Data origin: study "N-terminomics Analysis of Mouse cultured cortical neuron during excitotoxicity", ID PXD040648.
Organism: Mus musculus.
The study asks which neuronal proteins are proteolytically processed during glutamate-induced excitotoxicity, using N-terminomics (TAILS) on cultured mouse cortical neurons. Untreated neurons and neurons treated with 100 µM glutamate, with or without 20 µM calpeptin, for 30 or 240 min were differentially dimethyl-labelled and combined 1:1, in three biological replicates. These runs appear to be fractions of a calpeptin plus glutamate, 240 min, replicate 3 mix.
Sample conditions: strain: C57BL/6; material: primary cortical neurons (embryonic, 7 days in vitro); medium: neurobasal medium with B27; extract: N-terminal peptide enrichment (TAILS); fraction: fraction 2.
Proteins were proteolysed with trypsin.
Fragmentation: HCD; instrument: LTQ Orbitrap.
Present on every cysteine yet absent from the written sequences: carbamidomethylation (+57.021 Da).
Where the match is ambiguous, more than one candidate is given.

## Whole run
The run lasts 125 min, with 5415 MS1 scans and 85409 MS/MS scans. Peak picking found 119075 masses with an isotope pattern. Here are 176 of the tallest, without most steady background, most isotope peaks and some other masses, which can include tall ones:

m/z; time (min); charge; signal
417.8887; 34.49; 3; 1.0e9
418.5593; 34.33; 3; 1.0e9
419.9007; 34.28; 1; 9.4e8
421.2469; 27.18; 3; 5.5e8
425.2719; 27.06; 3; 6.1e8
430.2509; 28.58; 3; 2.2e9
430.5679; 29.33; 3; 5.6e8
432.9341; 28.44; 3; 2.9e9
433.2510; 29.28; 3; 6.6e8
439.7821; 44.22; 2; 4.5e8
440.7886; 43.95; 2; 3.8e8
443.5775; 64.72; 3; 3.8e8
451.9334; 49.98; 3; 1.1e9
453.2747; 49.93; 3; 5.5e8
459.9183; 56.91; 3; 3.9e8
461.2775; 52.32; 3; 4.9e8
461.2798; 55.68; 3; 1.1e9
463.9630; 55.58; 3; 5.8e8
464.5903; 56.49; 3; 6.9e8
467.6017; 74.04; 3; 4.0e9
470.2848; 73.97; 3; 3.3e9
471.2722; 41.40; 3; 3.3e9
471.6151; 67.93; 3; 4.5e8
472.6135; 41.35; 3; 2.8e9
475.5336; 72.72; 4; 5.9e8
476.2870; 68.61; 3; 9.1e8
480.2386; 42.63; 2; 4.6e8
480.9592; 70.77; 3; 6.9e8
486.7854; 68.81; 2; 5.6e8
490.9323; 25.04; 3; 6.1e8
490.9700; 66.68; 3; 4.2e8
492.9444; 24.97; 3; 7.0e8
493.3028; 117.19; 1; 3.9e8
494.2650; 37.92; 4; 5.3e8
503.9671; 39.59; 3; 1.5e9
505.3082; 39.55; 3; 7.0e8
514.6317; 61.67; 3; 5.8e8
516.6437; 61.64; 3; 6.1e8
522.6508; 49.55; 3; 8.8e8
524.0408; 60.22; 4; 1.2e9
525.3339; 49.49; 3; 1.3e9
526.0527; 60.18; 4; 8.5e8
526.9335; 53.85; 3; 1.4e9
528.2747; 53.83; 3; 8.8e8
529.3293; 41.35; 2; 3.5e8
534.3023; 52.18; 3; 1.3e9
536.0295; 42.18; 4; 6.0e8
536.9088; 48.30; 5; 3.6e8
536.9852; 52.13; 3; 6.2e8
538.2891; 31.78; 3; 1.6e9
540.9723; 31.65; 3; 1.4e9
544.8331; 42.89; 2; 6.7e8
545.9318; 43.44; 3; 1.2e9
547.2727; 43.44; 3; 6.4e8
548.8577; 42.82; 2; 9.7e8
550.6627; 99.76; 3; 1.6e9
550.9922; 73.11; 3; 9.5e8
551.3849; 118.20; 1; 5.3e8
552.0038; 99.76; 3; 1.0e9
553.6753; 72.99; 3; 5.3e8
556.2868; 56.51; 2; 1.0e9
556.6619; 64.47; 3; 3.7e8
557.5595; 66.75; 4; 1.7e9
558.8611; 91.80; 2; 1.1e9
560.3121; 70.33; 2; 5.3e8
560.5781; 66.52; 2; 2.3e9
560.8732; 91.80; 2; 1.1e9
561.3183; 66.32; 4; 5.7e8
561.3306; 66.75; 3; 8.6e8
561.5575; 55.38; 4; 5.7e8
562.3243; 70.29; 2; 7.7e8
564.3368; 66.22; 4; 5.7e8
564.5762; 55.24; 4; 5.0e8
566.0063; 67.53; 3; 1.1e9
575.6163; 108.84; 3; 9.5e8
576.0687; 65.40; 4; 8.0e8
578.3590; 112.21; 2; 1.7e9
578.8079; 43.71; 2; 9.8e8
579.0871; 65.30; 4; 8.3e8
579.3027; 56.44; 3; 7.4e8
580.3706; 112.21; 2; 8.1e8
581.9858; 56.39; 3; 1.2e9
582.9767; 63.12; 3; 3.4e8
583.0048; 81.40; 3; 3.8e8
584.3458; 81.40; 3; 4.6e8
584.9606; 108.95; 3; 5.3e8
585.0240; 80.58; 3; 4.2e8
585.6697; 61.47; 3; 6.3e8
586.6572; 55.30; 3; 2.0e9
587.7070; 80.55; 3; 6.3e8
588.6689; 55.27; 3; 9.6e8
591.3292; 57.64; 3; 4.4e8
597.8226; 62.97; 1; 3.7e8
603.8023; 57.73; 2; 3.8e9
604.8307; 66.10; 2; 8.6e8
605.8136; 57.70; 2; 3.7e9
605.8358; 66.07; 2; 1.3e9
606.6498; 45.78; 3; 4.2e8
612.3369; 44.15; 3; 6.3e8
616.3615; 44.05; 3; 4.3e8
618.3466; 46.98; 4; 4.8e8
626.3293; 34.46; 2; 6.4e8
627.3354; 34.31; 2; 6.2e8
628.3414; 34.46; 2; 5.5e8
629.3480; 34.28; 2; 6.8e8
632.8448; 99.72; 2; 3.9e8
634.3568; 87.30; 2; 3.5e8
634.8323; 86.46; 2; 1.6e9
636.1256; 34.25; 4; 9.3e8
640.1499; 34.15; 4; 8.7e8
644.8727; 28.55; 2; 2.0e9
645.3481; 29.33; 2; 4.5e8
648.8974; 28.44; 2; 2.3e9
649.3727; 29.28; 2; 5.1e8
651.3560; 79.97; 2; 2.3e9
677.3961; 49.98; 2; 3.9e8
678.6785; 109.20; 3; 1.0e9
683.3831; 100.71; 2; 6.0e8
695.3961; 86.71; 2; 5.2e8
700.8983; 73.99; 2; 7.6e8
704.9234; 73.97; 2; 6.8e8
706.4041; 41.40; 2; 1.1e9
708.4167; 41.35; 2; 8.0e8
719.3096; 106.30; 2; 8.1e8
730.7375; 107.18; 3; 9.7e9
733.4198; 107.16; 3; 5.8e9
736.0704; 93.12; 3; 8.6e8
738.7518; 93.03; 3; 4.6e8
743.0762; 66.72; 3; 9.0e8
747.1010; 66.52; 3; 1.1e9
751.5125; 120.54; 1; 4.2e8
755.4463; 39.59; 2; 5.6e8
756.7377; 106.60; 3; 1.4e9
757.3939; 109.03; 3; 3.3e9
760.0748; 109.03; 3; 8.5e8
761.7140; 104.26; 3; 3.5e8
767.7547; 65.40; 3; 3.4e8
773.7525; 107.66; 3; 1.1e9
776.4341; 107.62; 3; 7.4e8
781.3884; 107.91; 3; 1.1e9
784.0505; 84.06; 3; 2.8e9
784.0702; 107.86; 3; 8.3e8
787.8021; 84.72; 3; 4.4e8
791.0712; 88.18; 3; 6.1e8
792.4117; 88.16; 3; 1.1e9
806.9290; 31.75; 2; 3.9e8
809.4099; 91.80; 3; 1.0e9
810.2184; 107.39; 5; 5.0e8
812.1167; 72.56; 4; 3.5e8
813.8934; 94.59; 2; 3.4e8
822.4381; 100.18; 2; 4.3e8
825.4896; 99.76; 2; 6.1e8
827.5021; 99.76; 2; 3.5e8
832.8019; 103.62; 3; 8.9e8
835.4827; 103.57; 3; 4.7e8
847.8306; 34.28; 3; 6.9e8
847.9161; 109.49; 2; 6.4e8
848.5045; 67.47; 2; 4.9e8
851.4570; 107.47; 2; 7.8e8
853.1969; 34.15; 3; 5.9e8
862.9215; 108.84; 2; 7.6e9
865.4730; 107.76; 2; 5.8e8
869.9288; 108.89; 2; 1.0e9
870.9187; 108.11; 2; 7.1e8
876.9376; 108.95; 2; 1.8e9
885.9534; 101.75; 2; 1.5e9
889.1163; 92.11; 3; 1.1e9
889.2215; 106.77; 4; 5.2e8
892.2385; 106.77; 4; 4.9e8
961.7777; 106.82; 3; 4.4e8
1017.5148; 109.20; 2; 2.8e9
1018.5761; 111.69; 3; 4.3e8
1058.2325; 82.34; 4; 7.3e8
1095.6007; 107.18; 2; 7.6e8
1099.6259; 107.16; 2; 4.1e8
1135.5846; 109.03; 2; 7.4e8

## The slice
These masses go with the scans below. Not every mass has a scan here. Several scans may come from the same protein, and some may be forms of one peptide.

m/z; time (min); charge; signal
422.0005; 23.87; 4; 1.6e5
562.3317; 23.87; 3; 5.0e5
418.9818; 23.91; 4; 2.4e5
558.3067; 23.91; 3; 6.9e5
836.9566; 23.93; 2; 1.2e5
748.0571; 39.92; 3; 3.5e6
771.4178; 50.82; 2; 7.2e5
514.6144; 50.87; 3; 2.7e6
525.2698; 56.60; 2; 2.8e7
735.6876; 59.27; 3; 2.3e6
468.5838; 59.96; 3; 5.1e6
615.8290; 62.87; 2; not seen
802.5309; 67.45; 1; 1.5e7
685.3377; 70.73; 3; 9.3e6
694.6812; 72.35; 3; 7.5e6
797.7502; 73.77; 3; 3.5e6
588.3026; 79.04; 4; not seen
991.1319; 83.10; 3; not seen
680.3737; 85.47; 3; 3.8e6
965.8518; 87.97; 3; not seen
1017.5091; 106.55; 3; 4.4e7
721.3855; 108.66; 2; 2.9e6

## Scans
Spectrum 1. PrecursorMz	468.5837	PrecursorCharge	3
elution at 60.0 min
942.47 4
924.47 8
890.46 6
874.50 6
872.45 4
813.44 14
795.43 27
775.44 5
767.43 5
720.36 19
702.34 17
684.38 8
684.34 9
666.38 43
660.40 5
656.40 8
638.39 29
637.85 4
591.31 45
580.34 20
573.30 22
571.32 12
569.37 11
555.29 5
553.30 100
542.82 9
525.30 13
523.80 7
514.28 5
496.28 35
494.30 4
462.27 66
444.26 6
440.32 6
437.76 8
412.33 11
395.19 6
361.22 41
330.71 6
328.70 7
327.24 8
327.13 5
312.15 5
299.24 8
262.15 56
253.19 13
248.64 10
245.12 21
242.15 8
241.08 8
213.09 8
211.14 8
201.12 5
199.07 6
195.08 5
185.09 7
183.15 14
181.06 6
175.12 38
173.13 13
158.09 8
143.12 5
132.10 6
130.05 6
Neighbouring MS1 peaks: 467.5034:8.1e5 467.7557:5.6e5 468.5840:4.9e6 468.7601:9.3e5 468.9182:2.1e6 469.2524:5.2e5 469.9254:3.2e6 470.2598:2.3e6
Annotation: 175.12 y1 | 262.15 y2 | 361.22 y3 | 462.27 y4 | 591.31 y5 | 720.36 y6 | 890.46 y8 | 523.80 y9^2+ | 580.34 y10^2+ | 637.85 y11^2+ | 514.28 b4 | 571.32 b5 | 813.44 b7 | 942.47 b8 | 158.09 y1-NH3 | 245.12 y2-NH3 | 444.26 y4-H2O | 573.30 y5-H2O | 702.34 y6-H2O | 872.45 y8-H2O | 496.28 b4-H2O | 248.64 b4-H2O^2+ | 553.30 b5-H2O | 666.38 b6-H2O | 795.43 b7-H2O | 924.47 b8-H2O | 173.13 int(TV-CO) | 201.12 int(TV) | 327.24 int(LK[+28.0313]G) | 440.32 int(LK[+28.0313]GL)
Peptide: EDLK[+28.0313]GLEETVSR, 90%
Source protein: Kinesin heavy chain isoform 5C (Kif5c, P28738)

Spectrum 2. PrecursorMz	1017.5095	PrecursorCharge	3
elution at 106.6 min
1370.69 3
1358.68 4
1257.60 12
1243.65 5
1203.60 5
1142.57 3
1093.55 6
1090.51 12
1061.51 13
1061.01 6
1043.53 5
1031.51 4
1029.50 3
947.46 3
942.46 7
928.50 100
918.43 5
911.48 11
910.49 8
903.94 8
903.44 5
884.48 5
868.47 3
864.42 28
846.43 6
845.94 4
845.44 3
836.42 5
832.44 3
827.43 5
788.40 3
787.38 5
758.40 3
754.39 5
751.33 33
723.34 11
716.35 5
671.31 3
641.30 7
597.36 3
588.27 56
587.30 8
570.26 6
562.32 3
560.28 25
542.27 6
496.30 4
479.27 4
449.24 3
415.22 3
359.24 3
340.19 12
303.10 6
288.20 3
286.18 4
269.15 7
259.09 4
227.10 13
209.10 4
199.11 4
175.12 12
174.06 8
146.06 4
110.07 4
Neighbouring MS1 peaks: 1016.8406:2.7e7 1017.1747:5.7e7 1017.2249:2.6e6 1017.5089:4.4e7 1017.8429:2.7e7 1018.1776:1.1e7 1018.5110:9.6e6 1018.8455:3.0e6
Annotation: 175.12 y1 | 288.20 y2 | 359.24 y3 | 496.30 y4 | 928.50 y8 | 1043.53 y9 | 1243.65 y11 | 1358.68 y12 | 479.27 y4-NH3 | 910.49 y8-H2O | 911.48 y8-NH3 | 340.19 int(LPE) | 415.22 int(EEK[+28.0313]) | 449.24 int(EK[+28.0313]Y) | 542.27 int(PELMA) | 570.26 int(PSFTH) | 641.30 int(PSFTHA) | 671.31 int(PELMAE) | 110.07 imm H
Peptide: [+28.0313]-M[+15.9949]EEK[+28.0313]YLPELMAEK[+28.0313]DSLDPSFTHALR, 30% / [+28.0313]-MEEK[+28.0313]YLPELM[+15.9949]AEK[+28.0313]DSLDPSFTHALR, 10% / something else, 60%
Source protein: KH domain-containing, RNA-binding, signal transduction-associated protein 3 (Khdrbs3, Q9R226), if the peptide is right

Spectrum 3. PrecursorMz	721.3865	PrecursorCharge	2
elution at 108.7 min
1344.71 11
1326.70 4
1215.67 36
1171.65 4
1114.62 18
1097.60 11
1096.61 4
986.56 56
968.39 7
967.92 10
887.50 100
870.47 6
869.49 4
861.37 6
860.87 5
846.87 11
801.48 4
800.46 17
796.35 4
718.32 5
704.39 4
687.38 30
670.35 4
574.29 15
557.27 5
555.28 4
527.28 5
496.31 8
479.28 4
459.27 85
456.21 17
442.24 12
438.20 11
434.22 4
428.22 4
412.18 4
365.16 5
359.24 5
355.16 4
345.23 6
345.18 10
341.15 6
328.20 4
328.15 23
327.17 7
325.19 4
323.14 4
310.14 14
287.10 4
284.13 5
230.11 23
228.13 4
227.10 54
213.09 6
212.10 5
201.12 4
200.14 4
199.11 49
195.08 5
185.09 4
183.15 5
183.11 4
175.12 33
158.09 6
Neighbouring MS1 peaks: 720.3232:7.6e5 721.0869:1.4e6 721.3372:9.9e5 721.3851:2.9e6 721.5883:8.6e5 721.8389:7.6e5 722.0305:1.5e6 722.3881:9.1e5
Annotation: 175.12 y1 | 345.23 y3 | 459.27 y4 | 574.29 y5 | 687.38 y6 | 800.46 y7 | 887.50 y8 | 986.56 y9 | 1114.62 y10 | 1215.67 y11 | 1344.71 y12 | 227.10 b2 | 328.15 b3 | 456.21 b4 | 555.28 b5 | 158.09 y1-NH3 | 328.20 y3-NH3 | 442.24 y4-NH3 | 557.27 y5-NH3 | 670.35 y6-NH3 | 870.47 y8-NH3 | 1096.61 y10-H2O | 1097.60 y10-NH3 | 1326.70 y12-H2O | 310.14 b3-H2O | 438.20 b4-H2O | 199.11 a2 | 428.22 a4 | 527.28 a5 | 183.11 int(SI-H2O) | 200.14 int(QV-CO) | 201.12 int(SI) | 212.10 int(TQ-H2O) | 228.13 int(QV) | 230.11 int(TQ) | 287.10 int(DNG)
Peptide: PETQVSILDNGLR, 99%
Source protein: Cytochrome b-c1 complex subunit 1, mitochondrial (Uqcrc1, Q9CZ13)

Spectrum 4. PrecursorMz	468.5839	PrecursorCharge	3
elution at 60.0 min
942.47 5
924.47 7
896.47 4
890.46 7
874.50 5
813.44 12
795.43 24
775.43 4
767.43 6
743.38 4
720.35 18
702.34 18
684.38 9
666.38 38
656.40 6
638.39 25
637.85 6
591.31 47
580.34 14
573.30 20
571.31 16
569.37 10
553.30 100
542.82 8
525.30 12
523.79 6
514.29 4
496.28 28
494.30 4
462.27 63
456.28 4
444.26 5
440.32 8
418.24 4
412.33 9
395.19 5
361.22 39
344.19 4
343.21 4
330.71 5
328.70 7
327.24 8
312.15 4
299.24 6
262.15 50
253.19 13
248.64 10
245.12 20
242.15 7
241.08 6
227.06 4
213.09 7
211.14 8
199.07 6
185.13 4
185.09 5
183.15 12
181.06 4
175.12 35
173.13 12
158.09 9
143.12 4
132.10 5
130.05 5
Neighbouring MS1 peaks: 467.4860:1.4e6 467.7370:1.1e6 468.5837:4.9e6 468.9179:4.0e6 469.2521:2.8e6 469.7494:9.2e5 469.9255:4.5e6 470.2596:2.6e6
The same precursor as scan 1 and at about the same time. Recurring here: scan 1's y3, y4, y5, y6, y8, y9^2+, y10^2+ and y11^2+.
Annotation: 175.12 y1 | 262.15 y2 | 361.22 y3 | 462.27 y4 | 591.31 y5 | 720.35 y6 | 890.46 y8 | 523.79 y9^2+ | 580.34 y10^2+ | 637.85 y11^2+ | 514.29 b4 | 571.31 b5 | 813.44 b7 | 942.47 b8 | 158.09 y1-NH3 | 245.12 y2-NH3 | 343.21 y3-H2O | 344.19 y3-NH3 | 444.26 y4-H2O | 573.30 y5-H2O | 702.34 y6-H2O | 227.06 b2-H2O | 496.28 b4-H2O | 248.64 b4-H2O^2+ | 553.30 b5-H2O | 666.38 b6-H2O | 795.43 b7-H2O | 924.47 b8-H2O | 327.24 int(LK[+28.0313]G) | 440.32 int(LK[+28.0313]GL) | 456.28 int(K[+28.0313]GLE)
Peptide: EDLK[+28.0313]GLEETVSR, 90%
Source protein: Kinesin heavy chain isoform 5C (Kif5c, P28738)

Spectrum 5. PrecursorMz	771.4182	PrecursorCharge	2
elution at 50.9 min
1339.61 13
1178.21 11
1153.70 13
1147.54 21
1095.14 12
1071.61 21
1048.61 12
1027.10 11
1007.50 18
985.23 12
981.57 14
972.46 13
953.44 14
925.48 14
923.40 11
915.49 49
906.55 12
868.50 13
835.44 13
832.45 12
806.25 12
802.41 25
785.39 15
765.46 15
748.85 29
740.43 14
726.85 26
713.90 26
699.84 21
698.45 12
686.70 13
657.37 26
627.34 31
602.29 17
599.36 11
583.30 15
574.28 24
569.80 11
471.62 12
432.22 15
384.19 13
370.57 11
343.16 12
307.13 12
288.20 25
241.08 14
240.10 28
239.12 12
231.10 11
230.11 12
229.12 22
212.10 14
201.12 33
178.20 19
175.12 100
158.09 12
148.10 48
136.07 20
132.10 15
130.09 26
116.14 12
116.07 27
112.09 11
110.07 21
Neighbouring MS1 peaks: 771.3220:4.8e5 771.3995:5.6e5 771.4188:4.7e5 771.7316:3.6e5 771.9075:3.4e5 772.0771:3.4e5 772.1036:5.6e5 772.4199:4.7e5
Annotation: 175.12 y1 | 432.22 y3 | 802.41 y6 | 915.49 y7 | 1071.61 y8 | 657.37 y10^2+ | 713.90 y11^2+ | 229.12 b2 | 343.16 b3 | 627.34 b5 | 740.43 b6 | 868.50 b7 | 981.57 b8 | 158.09 y1-NH3 | 785.39 y6-NH3 | 201.12 a2 | 112.09 imm R-NH3
Peptide: DLNQK[+28.0313]LQLEQER, 90%
Source protein: Kinesin heavy chain isoform 5C (Kif5c, P28738)

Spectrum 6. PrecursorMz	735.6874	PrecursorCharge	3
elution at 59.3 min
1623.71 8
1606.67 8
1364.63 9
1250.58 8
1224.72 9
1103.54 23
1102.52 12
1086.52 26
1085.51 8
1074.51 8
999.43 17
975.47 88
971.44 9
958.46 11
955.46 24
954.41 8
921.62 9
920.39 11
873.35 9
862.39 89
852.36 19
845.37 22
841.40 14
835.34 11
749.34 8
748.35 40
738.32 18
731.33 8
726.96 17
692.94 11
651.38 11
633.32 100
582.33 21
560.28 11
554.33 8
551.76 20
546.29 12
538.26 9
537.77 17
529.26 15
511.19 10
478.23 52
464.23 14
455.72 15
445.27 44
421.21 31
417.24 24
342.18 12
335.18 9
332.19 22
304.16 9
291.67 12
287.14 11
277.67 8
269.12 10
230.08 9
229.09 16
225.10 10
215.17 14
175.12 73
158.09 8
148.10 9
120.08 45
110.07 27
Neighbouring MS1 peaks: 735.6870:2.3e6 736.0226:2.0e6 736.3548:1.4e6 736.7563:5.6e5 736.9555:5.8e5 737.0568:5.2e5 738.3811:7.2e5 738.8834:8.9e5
Annotation: 175.12 y1 | 304.16 y2 | 417.24 y3 | 546.29 y4 | 633.32 y5 | 748.35 y6 | 862.39 y7 | 975.47 y8 | 1103.54 y9 | 1250.58 y10 | 1364.63 y11 | 1623.71 y14 | 332.19 b3 | 445.27 b4 | 582.33 b5 | 291.67 b5^2+ | 335.18 b6^2+ | 841.40 b8 | 421.21 b8^2+ | 955.46 b9 | 478.23 b9^2+ | 1102.52 b10 | 551.76 b10^2+ | 158.09 y1-NH3 | 287.14 y2-NH3 | 529.26 y4-NH3 | 731.33 y6-NH3 | 845.37 y7-NH3 | 958.46 y8-NH3 | 1086.52 y9-NH3 | 1085.51 b10-NH3 | 554.33 a5 | 225.10 int(HS) | 229.09 int(NN) | 230.08 int(DN) | 342.18 int(NNL) | 110.07 imm H | 120.08 imm F
Peptide: [+32.0564]-ANNLHSGDNFQLNDSEIER, 90%
Source protein: Oxysterol-binding protein-related protein 8 (Osbpl8, B9EJ86)

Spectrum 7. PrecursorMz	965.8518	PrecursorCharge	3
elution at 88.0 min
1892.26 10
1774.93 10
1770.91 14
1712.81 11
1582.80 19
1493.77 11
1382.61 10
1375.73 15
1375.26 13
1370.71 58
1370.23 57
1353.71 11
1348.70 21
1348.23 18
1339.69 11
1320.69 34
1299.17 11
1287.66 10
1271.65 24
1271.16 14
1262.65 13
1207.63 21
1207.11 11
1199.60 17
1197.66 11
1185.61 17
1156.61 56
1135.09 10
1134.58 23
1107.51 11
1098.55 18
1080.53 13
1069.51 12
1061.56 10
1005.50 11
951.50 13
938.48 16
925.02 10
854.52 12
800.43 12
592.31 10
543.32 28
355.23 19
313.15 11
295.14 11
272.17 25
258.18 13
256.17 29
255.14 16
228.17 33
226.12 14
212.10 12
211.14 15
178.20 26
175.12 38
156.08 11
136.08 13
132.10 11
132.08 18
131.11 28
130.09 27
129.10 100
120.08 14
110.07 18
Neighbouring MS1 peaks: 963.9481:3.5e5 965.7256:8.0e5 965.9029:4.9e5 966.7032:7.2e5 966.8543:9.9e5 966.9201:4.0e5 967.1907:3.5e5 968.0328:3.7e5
Annotation: 175.12 y1 | 272.17 y2 | 543.32 y5 | 800.43 y8 | 1098.55 y11 | 1199.60 y12 | 1156.61 y22^2+ | 1207.11 y23^2+ | 1271.16 y24^2+ | 1320.69 y25^2+ | 1370.23 y26^2+ | 256.17 b2 | 355.23 b3 | 255.14 y2-NH3 | 1080.53 y11-H2O | 1582.80 y15-NH3 | 1770.91 y17-NH3 | 1262.65 y24-NH3^2+ | 129.10 a1 | 228.17 a2 | 212.10 int(PN) | 295.14 int(TPN-H2O) | 313.15 int(TPN) | 120.08 imm F
Peptide: [+28.0313]-QVVQTPNTVLSTPFRTPSNGAEGLTPR, 40% / something else, 60%
Source protein: Cell division cycle 5-like protein (Cdc5l, Q6A068), if the peptide is right

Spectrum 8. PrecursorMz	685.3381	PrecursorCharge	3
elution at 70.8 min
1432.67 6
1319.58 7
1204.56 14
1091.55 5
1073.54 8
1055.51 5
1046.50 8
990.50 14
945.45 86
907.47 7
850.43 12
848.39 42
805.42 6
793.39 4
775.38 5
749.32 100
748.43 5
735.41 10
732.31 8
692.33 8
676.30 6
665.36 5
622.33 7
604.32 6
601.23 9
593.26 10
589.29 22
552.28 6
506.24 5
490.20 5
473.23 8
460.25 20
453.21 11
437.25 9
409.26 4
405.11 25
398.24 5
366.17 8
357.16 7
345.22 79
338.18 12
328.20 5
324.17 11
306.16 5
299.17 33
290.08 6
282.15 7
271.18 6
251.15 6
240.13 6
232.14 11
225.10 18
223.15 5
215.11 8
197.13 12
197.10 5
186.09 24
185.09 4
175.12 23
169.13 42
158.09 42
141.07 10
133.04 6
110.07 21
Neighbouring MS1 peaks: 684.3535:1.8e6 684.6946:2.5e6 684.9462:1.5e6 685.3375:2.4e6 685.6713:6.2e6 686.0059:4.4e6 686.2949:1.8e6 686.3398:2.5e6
Annotation: 175.12 y1 | 232.14 y2 | 345.22 y3 | 460.25 y4 | 589.29 y5 | 749.32 y6 | 848.39 y7 | 945.45 y8 | 473.23 y8^2+ | 1046.50 y9 | 1204.56 y11 | 1319.58 y12 | 1432.67 y13 | 186.09 b2 | 299.17 b3 | 398.24 b4 | 622.33 b6 | 735.41 b7 | 850.43 b8 | 907.47 b9 | 215.11 y2-NH3 | 328.20 y3-NH3 | 282.15 b3-NH3 | 604.32 b6-H2O | 990.50 b10-H2O | 1091.55 b11-H2O | 158.09 a2 | 271.18 a3 | 169.13 int(PV-CO) | 197.10 int(SH-CO) | 197.13 int(PV) | 223.15 int(HL-CO) | 225.10 int(SH) | 251.15 int(HL) | 290.08 int(CE) | 306.16 int(VSH-H2O) | 324.17 int(VSH) | 338.18 int(SHL) | 357.16 int(PVC) | 366.17 int(HLD) | 405.11 int(CED) | 437.25 int(LVSH) | 601.23 int(PVCED) | 110.07 imm H | 133.04 imm C(cam)
Peptide: NALVSHLDGTTPVCEDIGR, 99%
Source protein: Cytochrome b-c1 complex subunit 1, mitochondrial (Uqcrc1, Q9CZ13)

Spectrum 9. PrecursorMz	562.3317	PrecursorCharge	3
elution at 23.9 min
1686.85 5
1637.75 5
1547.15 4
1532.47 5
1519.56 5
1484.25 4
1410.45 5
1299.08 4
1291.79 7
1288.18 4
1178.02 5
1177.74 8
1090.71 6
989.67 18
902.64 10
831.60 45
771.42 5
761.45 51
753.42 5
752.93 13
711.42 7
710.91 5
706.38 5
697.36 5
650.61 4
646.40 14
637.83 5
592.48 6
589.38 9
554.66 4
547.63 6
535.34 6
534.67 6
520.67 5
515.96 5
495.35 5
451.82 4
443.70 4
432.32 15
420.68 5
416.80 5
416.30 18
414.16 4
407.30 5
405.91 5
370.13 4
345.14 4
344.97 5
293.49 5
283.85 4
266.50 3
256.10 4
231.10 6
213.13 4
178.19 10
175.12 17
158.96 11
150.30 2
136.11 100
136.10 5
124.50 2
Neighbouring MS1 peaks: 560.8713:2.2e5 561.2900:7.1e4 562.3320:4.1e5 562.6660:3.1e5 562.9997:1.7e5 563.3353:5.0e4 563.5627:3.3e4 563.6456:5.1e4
Annotation: 175.12 y1 | 432.32 y3 | 592.48 y4 | 831.60 y7 | 416.30 y7^2+ | 902.64 y8 | 451.82 y8^2+ | 989.67 y9 | 495.35 y9^2+ | 1090.71 y10 | 1177.74 y11 | 589.38 y11^2+ | 1291.79 y12 | 646.40 y12^2+ | 710.91 y13^2+ | 761.45 y14^2+ | 752.93 y14-NH3^2+ | 136.11 a1 | 231.10 int(TE) | 345.14 int(TEN) | 711.42 y13^2+ 13C
Peptide: [+32.0564]-MTENSTSAPAAK[+32.0564]PK[+32.0564]R, 90%
Source protein: Histone H1.0 (H1-0, P10922)

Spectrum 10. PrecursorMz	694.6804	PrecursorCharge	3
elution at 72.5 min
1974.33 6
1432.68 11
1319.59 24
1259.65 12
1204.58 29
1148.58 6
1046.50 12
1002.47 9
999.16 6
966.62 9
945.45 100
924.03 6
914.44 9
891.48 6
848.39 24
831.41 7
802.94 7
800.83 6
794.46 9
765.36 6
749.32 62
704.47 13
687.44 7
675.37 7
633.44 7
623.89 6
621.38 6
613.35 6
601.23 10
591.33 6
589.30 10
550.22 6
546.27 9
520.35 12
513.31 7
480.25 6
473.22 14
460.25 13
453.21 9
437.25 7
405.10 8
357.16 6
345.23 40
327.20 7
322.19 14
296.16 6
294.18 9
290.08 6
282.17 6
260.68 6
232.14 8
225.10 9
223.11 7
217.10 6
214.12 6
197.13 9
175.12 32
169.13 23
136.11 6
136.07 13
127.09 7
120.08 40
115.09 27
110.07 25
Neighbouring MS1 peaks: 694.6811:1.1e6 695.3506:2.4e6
Relative to scan 8, this peptide measures about 28.03 Da heavier. The peaks in common include scan 8's y6, y7, y8, y8^2+, y9, y11, y12 and y13. Shifted by that mass: scan 8's b2 to 214.12, b3 to 327.20.
Annotation: 175.12 y1 | 232.14 y2 | 345.23 y3 | 460.25 y4 | 589.30 y5 | 749.32 y6 | 848.39 y7 | 945.45 y8 | 473.22 y8^2+ | 1046.50 y9 | 1204.58 y11 | 1319.59 y12 | 1432.68 y13 | 214.12 b2 | 327.20 b3 | 513.31 b5 | 115.09 a1 | 169.13 int(PV-CO) | 197.13 int(PV) | 225.10 int(SH) | 290.08 int(CE) | 437.25 int(LVSH) | 453.21 int(SHLD) | 601.23 int(PVCED) | 110.07 imm H
Peptide: [+28.0313]-NALVSHLDGTTPVCEDIGR, 90%
Source protein: Cytochrome b-c1 complex subunit 1, mitochondrial (Uqcrc1, Q9CZ13)

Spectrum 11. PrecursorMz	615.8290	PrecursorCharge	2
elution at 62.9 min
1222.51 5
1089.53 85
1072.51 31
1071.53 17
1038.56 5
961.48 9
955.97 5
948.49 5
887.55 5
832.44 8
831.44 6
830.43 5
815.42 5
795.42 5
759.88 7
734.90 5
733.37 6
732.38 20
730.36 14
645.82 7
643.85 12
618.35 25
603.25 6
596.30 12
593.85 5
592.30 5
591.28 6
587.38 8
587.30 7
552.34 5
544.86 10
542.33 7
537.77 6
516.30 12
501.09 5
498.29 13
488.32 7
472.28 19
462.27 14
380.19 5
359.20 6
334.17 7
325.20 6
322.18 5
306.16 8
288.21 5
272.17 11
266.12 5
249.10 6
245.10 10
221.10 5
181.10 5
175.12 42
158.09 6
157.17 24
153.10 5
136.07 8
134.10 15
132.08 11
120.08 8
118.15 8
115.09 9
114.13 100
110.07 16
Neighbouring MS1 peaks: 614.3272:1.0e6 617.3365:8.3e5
Annotation: 175.12 y1 | 288.21 y2 | 618.35 y5 | 733.37 y6 | 832.44 y7 | 961.48 y8 | 1089.53 y9 | 498.29 b4 | 158.09 y1-NH3 | 815.42 y7-NH3 | 1071.53 y9-H2O | 1072.51 y9-NH3 | 596.30 b5-NH3 | 114.13 a1
Peptide: [+28.0313]-IQEVDAQMLR, 90%
Source protein: Cytochrome b-c1 complex subunit 1, mitochondrial (Uqcrc1, Q9CZ13)

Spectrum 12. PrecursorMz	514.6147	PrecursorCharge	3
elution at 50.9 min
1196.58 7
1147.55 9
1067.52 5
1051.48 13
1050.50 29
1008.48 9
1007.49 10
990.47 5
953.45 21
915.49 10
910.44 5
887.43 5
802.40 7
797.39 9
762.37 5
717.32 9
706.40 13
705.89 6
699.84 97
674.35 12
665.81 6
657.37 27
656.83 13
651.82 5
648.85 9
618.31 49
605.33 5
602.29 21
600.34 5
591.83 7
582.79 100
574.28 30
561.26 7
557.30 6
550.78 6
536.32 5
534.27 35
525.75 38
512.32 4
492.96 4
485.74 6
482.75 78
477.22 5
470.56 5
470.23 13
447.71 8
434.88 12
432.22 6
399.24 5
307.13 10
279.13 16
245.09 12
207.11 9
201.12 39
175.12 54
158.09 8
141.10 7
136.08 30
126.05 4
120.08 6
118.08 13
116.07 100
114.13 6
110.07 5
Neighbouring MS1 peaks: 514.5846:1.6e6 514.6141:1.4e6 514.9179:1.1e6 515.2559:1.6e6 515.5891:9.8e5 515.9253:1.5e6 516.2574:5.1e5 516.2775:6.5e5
The same neutral mass as scan 5, at another charge and at about the same time. The peaks in common include scan 5's y1, y3, y6, y7 and y10^2+.
Annotation: 175.12 y1 | 432.22 y3 | 561.26 y4 | 674.35 y5 | 802.40 y6 | 915.49 y7 | 536.32 y8^2+ | 600.34 y9^2+ | 657.37 y10^2+ | 158.09 y1-NH3 | 591.83 y9-NH3^2+ | 648.85 y10-NH3^2+ | 201.12 a2
Peptide: DLNQK[+28.0313]LQLEQER, 90%
Source protein: Kinesin heavy chain isoform 5C (Kif5c, P28738)

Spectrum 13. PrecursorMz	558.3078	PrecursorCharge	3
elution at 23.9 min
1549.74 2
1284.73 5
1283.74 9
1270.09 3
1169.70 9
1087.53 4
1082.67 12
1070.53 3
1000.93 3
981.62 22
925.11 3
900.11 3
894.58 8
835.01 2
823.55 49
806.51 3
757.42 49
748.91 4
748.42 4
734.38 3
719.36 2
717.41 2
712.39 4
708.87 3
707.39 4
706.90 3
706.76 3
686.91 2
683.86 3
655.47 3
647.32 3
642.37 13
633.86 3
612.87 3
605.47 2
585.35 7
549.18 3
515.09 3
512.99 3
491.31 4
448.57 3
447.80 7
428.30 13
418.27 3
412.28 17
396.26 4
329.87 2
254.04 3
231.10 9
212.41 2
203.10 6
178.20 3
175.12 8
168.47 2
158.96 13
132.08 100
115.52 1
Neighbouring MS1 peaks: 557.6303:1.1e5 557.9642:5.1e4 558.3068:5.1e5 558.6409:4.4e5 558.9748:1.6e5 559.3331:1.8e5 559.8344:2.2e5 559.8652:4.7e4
Annotation: 175.12 y1 | 428.30 y3 | 823.55 y7 | 412.28 y7^2+ | 894.58 y8 | 447.80 y8^2+ | 981.62 y9 | 491.31 y9^2+ | 1082.67 y10 | 1169.70 y11 | 1283.74 y12 | 642.37 y12^2+ | 706.90 y13^2+ | 757.42 y14^2+ | 633.86 y12-NH3^2+ | 748.42 y14-H2O^2+ | 748.91 y14-NH3^2+ | 132.08 a1 | 203.10 int(TE-CO) | 231.10 int(TE) | 707.39 y13^2+ 13C
Peptide: [+28.0313]-MTENSTSAPAAK[+28.0313]PK[+28.0313]R, 90%
Source protein: Histone H1.0 (H1-0, P10922)

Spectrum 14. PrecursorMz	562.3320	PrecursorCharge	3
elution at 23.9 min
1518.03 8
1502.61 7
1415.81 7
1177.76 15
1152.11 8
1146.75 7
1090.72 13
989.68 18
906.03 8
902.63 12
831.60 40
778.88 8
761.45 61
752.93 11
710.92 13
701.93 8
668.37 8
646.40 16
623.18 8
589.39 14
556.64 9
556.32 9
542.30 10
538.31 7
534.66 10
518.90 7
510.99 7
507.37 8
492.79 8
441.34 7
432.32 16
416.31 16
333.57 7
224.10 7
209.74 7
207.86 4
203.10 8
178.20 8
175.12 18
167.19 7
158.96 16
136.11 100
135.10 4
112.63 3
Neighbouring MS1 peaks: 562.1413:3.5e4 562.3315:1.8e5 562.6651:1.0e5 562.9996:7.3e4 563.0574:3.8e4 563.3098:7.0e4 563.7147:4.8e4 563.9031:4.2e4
The same precursor as scan 9 and at about the same time. Recurring here: that scan's y8, y9, y10, y11, y11^2+, y12^2+, y13^2+ and y14^2+.
Annotation: 175.12 y1 | 432.32 y3 | 831.60 y7 | 416.31 y7^2+ | 902.63 y8 | 989.68 y9 | 1090.72 y10 | 1177.76 y11 | 589.39 y11^2+ | 646.40 y12^2+ | 710.92 y13^2+ | 761.45 y14^2+ | 701.93 y13-H2O^2+ | 752.93 y14-NH3^2+ | 136.11 a1
Peptide: [+32.0564]-MTENSTSAPAAK[+32.0564]PK[+32.0564]R, 90%
Source protein: Histone H1.0 (H1-0, P10922)

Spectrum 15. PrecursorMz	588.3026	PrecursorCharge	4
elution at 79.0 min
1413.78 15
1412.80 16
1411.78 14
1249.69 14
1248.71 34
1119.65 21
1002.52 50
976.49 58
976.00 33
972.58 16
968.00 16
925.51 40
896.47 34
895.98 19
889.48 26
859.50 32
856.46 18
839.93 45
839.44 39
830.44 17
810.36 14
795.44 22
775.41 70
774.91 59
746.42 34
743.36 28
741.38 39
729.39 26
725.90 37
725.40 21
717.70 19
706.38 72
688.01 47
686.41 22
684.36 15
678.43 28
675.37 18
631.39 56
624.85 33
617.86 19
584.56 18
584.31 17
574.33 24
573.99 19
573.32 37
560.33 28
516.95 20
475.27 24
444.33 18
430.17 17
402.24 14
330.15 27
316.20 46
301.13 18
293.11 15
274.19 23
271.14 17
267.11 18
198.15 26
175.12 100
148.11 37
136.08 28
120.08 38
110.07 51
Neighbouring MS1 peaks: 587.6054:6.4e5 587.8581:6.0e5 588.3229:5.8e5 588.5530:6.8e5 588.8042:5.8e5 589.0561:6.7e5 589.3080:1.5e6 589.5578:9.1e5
Annotation: 175.12 y1 | 475.27 y4 | 631.39 y5 | 316.20 y5^2+ | 746.42 y6 | 859.50 y7 | 972.58 y8 | 1119.65 y9 | 560.33 y9^2+ | 1248.71 y10 | 624.85 y10^2+ | 1411.78 y11 | 706.38 y11^2+ | 774.91 y12^2+ | 516.95 y12^3+ | 839.44 y13^2+ | 895.98 y14^2+ | 976.00 y15^2+ | 729.39 y6-NH3 | 830.44 y13-H2O^2+ | 267.11 int(EH) | 271.14 int(AAQ) | 293.11 int(YE) | 301.13 int(HY) | 430.17 int(EHY) | 110.07 imm H | 120.08 imm F | 136.08 imm Y | 775.41 y12^2+ 13C | 839.93 y13^2+ 13C
Peptide: [+28.0313]-TAAQCLEHYEFLLDK[+28.0313]TAQR, 90%
Source protein: Cell division cycle 5-like protein (Cdc5l, Q6A068)

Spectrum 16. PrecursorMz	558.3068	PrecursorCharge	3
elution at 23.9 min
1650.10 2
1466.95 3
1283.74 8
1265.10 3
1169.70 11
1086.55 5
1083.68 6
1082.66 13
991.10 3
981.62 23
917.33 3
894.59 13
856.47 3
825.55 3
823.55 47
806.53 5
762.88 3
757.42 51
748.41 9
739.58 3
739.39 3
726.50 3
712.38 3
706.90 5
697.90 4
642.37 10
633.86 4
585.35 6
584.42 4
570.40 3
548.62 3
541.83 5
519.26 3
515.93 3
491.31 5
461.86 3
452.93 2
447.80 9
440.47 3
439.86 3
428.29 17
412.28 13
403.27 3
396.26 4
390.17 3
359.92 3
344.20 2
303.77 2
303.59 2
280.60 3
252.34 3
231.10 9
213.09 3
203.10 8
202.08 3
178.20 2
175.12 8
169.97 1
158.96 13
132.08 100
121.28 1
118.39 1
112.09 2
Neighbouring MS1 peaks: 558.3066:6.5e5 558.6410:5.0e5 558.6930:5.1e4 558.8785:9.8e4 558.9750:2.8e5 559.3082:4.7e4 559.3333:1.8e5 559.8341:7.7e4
Same precursor as scan 13 and at about the same time. The peaks in common include scan 13's y9, y9^2+, y10, y11, y12, y12^2+, y13^2+ and y14^2+.
Annotation: 175.12 y1 | 428.29 y3 | 584.42 y4 | 726.50 y6 | 823.55 y7 | 412.28 y7^2+ | 894.59 y8 | 447.80 y8^2+ | 981.62 y9 | 491.31 y9^2+ | 1082.66 y10 | 541.83 y10^2+ | 1169.70 y11 | 585.35 y11^2+ | 1283.74 y12 | 642.37 y12^2+ | 706.90 y13^2+ | 757.42 y14^2+ | 390.17 b3 | 806.53 y7-NH3 | 633.86 y12-NH3^2+ | 748.41 y14-H2O^2+ | 132.08 a1 | 202.08 int(NS) | 203.10 int(TE-CO) | 213.09 int(TE-H2O) | 231.10 int(TE) | 396.26 int(PAAK[+28.0313]) | 112.09 imm R-NH3
Peptide: [+28.0313]-MTENSTSAPAAK[+28.0313]PK[+28.0313]R, 90%
Source protein: Histone H1.0 (H1-0, P10922)

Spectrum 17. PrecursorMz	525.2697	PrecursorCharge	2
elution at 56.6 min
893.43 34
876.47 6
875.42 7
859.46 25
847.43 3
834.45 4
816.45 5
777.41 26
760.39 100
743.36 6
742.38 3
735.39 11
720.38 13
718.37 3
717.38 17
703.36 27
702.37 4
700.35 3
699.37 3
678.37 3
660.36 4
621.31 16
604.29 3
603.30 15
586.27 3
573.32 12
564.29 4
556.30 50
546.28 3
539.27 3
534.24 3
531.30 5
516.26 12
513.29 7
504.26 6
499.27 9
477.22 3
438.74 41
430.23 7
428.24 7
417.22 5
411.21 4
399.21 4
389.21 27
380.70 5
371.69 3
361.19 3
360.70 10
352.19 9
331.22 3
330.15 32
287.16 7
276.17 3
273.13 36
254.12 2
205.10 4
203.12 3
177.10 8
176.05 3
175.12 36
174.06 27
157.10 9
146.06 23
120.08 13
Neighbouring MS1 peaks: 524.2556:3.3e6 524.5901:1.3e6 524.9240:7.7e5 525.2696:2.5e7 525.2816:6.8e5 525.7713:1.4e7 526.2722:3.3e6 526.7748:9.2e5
Annotation: 175.12 y1 | 331.22 y2 | 573.32 y5 | 287.16 y5^2+ | 720.38 y6 | 360.70 y6^2+ | 777.41 y7 | 389.21 y7^2+ | 876.47 y8 | 438.74 y8^2+ | 174.06 b1 | 273.13 b2 | 330.15 b3 | 477.22 b4 | 534.24 b5 | 875.42 b8 | 428.24 y3-NH3 | 499.27 y4-NH3 | 556.30 y5-NH3 | 703.36 y6-NH3 | 352.19 y6-NH3^2+ | 760.39 y7-NH3 | 380.70 y7-NH3^2+ | 859.46 y8-NH3 | 430.23 y8-NH3^2+ | 146.06 a1 | 516.26 precursor-H2O^2+ | 157.10 int(VG) | 177.10 int(GF-CO) | 205.10 int(GF) | 399.21 int(GANR) | 120.08 imm F
Peptide: [+42.0106]-MVGFGANRR, 99%
Source protein: Protein GOLM2 (Golm2, Q6P2L7)

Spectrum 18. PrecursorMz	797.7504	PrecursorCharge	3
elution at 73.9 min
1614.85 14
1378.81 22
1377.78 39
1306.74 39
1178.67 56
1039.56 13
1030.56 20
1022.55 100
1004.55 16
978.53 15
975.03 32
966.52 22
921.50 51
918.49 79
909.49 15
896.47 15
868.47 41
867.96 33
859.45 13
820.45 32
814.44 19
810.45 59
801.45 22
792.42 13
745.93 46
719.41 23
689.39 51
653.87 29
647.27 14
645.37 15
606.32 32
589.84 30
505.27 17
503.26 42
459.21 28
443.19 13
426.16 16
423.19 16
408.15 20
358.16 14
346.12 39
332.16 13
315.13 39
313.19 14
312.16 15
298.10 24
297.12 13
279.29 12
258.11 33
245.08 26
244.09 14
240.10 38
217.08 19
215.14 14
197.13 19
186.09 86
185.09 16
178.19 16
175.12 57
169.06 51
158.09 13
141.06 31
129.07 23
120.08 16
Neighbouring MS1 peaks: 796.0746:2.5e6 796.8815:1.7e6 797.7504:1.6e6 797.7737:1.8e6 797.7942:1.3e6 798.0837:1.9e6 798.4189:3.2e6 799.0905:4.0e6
Annotation: 175.12 y1 | 505.27 y4 | 606.32 y5 | 719.41 y6 | 820.45 y7 | 921.50 y8 | 1022.55 y9 | 1178.67 y10 | 589.84 y10^2+ | 1306.74 y11 | 653.87 y11^2+ | 1377.78 y12 | 689.39 y12^2+ | 745.93 y13^2+ | 810.45 y14^2+ | 867.96 y15^2+ | 918.49 y16^2+ | 975.03 y17^2+ | 186.09 b2 | 315.13 b3 | 443.19 b4 | 1004.55 y9-H2O | 503.26 y9-NH3^2+ | 645.37 y11-NH3^2+ | 801.45 y14-H2O^2+ | 859.45 y15-NH3^2+ | 909.49 y16-H2O^2+ | 966.52 y17-NH3^2+ | 1030.56 y18-NH3^2+ | 169.06 b2-NH3 | 297.12 b3-H2O | 298.10 b3-NH3 | 426.16 b4-NH3 | 158.09 a2 | 197.13 int(LT-H2O) | 215.14 int(LT) | 217.08 int(TD) | 240.10 int(EQ-H2O) | 244.09 int(NE) | 245.08 int(DE) | 258.11 int(EQ) | 313.19 int(LAQ) | 346.12 int(TDE) | 358.16 int(DEL) | 459.21 int(LTDE)
Peptide: ANEQLTDELAQK[+28.0313]TTTLTTTQR, 90%
Source protein: Kinesin heavy chain isoform 5C (Kif5c, P28738)

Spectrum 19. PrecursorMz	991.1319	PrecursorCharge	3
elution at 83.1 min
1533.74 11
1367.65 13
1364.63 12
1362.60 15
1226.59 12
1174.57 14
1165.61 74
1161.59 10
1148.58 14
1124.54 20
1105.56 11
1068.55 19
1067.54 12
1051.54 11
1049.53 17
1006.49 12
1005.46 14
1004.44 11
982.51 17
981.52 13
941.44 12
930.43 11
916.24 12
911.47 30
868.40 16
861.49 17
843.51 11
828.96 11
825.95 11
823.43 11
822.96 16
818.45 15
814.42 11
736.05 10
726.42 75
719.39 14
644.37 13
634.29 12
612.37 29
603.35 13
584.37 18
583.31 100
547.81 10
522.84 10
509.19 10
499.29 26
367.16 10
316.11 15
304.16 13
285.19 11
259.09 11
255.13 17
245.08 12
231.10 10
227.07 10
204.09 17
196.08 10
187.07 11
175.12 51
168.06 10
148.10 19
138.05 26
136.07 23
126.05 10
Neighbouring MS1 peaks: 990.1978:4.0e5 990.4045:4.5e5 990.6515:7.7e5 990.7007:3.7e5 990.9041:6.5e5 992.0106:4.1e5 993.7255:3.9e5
Annotation: 175.12 y1 | 304.16 y2 | 719.39 y5 | 818.45 y6 | 981.52 y7 | 1068.55 y8 | 1165.61 y9 | 583.31 y9^2+ | 1367.65 y11 | 499.29 b4 | 612.37 b5 | 726.42 b6 | 1067.54 b9 | 1124.54 b10 | 1051.54 y8-NH3 | 1148.58 y9-NH3 | 255.13 b2-NH3 | 1049.53 b9-H2O | 187.07 int(AD) | 227.07 int(ED-H2O) | 245.08 int(ED) | 285.19 int(K[+28.0313]Q) | 603.35 int(PSYVK[+28.0313]) | 136.07 imm Y
Peptide: DK[+28.0313]LNINPEDGMADYSDPSYVK[+28.0313]QMER, 85% / something else, 15%
Source protein: Cell division cycle 5-like protein (Cdc5l, Q6A068)

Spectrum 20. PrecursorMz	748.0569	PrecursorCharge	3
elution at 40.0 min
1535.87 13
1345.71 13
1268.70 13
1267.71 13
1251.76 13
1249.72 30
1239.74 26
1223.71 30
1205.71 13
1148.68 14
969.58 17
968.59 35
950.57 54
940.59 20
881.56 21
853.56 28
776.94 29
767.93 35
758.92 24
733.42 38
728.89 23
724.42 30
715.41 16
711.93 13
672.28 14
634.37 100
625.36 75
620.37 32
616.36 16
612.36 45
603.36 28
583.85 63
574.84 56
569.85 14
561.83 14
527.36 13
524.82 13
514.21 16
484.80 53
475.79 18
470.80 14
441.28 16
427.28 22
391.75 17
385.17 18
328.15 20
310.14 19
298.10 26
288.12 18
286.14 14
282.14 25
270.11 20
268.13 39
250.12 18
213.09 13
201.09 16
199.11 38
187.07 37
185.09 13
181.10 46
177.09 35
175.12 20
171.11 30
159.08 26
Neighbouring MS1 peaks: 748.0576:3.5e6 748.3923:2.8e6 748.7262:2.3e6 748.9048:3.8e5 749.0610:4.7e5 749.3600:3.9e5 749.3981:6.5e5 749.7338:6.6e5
Annotation: 177.09 y2 | 527.36 b4 | 391.75 b7^2+ | 881.56 b8 | 441.28 b8^2+ | 968.59 b9 | 484.80 b9^2+ | 583.85 b11^2+ | 1267.71 b12 | 634.37 b12^2+ | 733.42 b14^2+ | 776.94 b15^2+ | 159.08 y2-H2O | 288.12 y3-H2O | 672.28 y7-H2O | 950.57 b9-H2O | 475.79 b9-H2O^2+ | 524.82 b10-NH3^2+ | 1148.68 b11-H2O | 574.84 b11-H2O^2+ | 1249.72 b12-H2O | 625.36 b12-H2O^2+ | 724.42 b14-H2O^2+ | 1535.87 b15-NH3 | 767.93 b15-H2O^2+ | 853.56 a8 | 940.59 a9 | 1239.74 a12 | 171.11 int(PT-CO) | 181.10 int(PT-H2O) | 185.09 int(SP) | 187.07 int(EG) | 199.11 int(PT) | 201.09 int(EA) | 268.13 int(SPT-H2O) | 286.14 int(SPT) | 310.14 int(PTE-H2O) | 328.15 int(PTE) | 385.17 int(PTEG) | 514.21 int(PTEGE)
Peptide: ITRK[+28.0313]PASVSPTTPTSPTEGEAS, 35% / something else, 65%
Source protein: Cytoplasmic dynein 1 light intermediate chain 1 (Dync1li1, Q8R1Q8), if the peptide is right

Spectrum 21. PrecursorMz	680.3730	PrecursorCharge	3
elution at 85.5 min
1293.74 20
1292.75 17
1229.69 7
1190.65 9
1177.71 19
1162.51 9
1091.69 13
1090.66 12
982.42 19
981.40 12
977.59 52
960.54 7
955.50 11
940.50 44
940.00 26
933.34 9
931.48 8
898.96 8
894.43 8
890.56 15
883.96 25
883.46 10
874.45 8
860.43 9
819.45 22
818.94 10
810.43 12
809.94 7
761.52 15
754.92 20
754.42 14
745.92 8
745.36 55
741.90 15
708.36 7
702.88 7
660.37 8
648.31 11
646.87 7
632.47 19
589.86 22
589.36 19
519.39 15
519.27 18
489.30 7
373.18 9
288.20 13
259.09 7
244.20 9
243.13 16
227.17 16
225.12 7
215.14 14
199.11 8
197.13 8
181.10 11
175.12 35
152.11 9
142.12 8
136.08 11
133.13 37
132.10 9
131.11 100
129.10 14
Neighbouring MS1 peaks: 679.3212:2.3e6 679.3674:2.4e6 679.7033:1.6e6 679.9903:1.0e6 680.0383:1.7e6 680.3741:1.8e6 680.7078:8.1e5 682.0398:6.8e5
Annotation: 175.12 y1 | 288.20 y2 | 519.39 y4 | 632.47 y5 | 761.52 y6 | 890.56 y7 | 977.59 y8 | 489.30 y8^2+ | 1090.66 y9 | 1177.71 y10 | 589.36 y10^2+ | 1292.75 y11 | 646.87 y11^2+ | 754.42 y13^2+ | 818.94 y14^2+ | 883.46 y15^2+ | 940.00 y16^2+ | 745.92 y13-NH3^2+ | 809.94 y14-H2O^2+ | 810.43 y14-NH3^2+ | 874.45 y15-H2O^2+ | 931.48 y16-NH3^2+ | 133.13 a1 | 754.92 y13^2+ 13C | 940.50 y16^2+ 13C | 1293.74 y11 13C
Peptide: [+32.0564]-QLEESQDSLSEELAK[+32.0564]LR, 90%
Source protein: Kinesin heavy chain isoform 5C (Kif5c, P28738)

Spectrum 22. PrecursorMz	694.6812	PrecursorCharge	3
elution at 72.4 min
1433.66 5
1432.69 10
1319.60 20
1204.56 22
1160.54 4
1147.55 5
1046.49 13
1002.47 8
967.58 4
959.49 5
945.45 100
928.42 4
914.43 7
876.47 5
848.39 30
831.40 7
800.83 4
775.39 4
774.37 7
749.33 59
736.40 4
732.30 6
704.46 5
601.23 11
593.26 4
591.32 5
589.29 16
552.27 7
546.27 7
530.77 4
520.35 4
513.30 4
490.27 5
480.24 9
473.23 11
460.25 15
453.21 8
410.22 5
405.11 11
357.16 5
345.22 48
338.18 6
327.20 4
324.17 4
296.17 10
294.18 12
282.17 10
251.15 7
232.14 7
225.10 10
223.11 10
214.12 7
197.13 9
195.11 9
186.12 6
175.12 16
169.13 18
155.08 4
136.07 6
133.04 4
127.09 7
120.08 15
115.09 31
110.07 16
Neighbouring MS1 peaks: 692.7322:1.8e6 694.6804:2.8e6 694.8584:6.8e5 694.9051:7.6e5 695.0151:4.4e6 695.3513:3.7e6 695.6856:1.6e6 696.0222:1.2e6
Same precursor as scan 10 and at about the same time. Recurring here: scan 10's y6, y7, y8, y8^2+, y9, y11, y12 and y13.
Annotation: 175.12 y1 | 232.14 y2 | 345.22 y3 | 460.25 y4 | 589.29 y5 | 749.33 y6 | 848.39 y7 | 945.45 y8 | 473.23 y8^2+ | 1046.49 y9 | 1147.55 y10 | 1204.56 y11 | 1319.60 y12 | 1432.69 y13 | 214.12 b2 | 327.20 b3 | 513.30 b5 | 732.30 y6-NH3 | 928.42 y8-NH3 | 115.09 a1 | 186.12 a2 | 169.13 int(PV-CO) | 197.13 int(PV) | 225.10 int(SH) | 251.15 int(HL) | 324.17 int(VSH) | 338.18 int(SHL) | 405.11 int(CED) | 453.21 int(SHLD) | 601.23 int(PVCED) | 110.07 imm H | 133.04 imm C(cam)
Peptide: [+28.0313]-NALVSHLDGTTPVCEDIGR, 90%
Source protein: Cytochrome b-c1 complex subunit 1, mitochondrial (Uqcrc1, Q9CZ13)

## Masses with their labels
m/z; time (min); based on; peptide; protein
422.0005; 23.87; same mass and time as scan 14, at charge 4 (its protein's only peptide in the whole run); [+32.0564]-MTENSTSAPAAK[+32.0564]PK[+32.0564]R; H1-0 (rests on one peptide)
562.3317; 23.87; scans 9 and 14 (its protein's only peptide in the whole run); [+32.0564]-MTENSTSAPAAK[+32.0564]PK[+32.0564]R; H1-0 (rests on one peptide)
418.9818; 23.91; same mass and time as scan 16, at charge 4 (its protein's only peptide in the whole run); [+28.0313]-MTENSTSAPAAK[+28.0313]PK[+28.0313]R; H1-0 (rests on one peptide)
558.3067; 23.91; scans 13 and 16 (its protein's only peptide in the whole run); [+28.0313]-MTENSTSAPAAK[+28.0313]PK[+28.0313]R; H1-0 (rests on one peptide)
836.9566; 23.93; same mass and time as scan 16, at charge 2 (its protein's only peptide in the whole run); [+28.0313]-MTENSTSAPAAK[+28.0313]PK[+28.0313]R; H1-0 (rests on one peptide)
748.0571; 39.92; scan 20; ITRK[+28.0313]PASVSPTTPTSPTEGEAS (only a guess); Dync1li1, if the peptide is right
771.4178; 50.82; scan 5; DLNQK[+28.0313]LQLEQER; Kif5c
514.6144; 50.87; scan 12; DLNQK[+28.0313]LQLEQER; Kif5c
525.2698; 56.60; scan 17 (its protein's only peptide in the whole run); [+42.0106]-MVGFGANRR; Golm2 (rests on one peptide)
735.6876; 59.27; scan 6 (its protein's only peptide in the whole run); [+32.0564]-ANNLHSGDNFQLNDSEIER; Osbpl8 (rests on one peptide)
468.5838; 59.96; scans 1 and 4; EDLK[+28.0313]GLEETVSR; Kif5c
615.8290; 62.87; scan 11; [+28.0313]-IQEVDAQMLR; Uqcrc1
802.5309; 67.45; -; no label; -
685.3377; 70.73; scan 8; NALVSHLDGTTPVCEDIGR; Uqcrc1
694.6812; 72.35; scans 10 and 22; [+28.0313]-NALVSHLDGTTPVCEDIGR; Uqcrc1
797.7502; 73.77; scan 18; ANEQLTDELAQK[+28.0313]TTTLTTTQR; Kif5c
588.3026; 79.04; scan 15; [+28.0313]-TAAQCLEHYEFLLDK[+28.0313]TAQR; Cdc5l
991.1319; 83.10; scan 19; DK[+28.0313]LNINPEDGMADYSDPSYVK[+28.0313]QMER; Cdc5l
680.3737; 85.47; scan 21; [+32.0564]-QLEESQDSLSEELAK[+32.0564]LR; Kif5c
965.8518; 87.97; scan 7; [+28.0313]-QVVQTPNTVLSTPFRTPSNGAEGLTPR (only a guess); Cdc5l, if the peptide is right
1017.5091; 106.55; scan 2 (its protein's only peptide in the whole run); [+28.0313]-M[+15.9949]EEK[+28.0313]YLPELMAEK[+28.0313]DSLDPSFTHALR (only a guess); Khdrbs3, if the peptide is right (rests on one peptide)
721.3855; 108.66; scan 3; PETQVSILDNGLR; Uqcrc1

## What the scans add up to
- Scans 1, 4, 5, 12, 18 and 21: 4 peptides of Kinesin heavy chain isoform 5C (Kif5c, P28738). These scans cover residues 510-530, 655-671, 736-747 and 781-792 of its 956 residues.
- Scans 3, 8, 10, 11 and 22: 3 peptides of Cytochrome b-c1 complex subunit 1, mitochondrial (Uqcrc1, Q9CZ13). These scans cover residues 46-58, 397-415 and 433-442 of its 480 residues.
- Scans 15 and 19: 2 peptides of Cell division cycle 5-like protein (Cdc5l, Q6A068). These scans cover residues 92-110 and 446-470 of its 802 residues. Scan 7 may belong here too.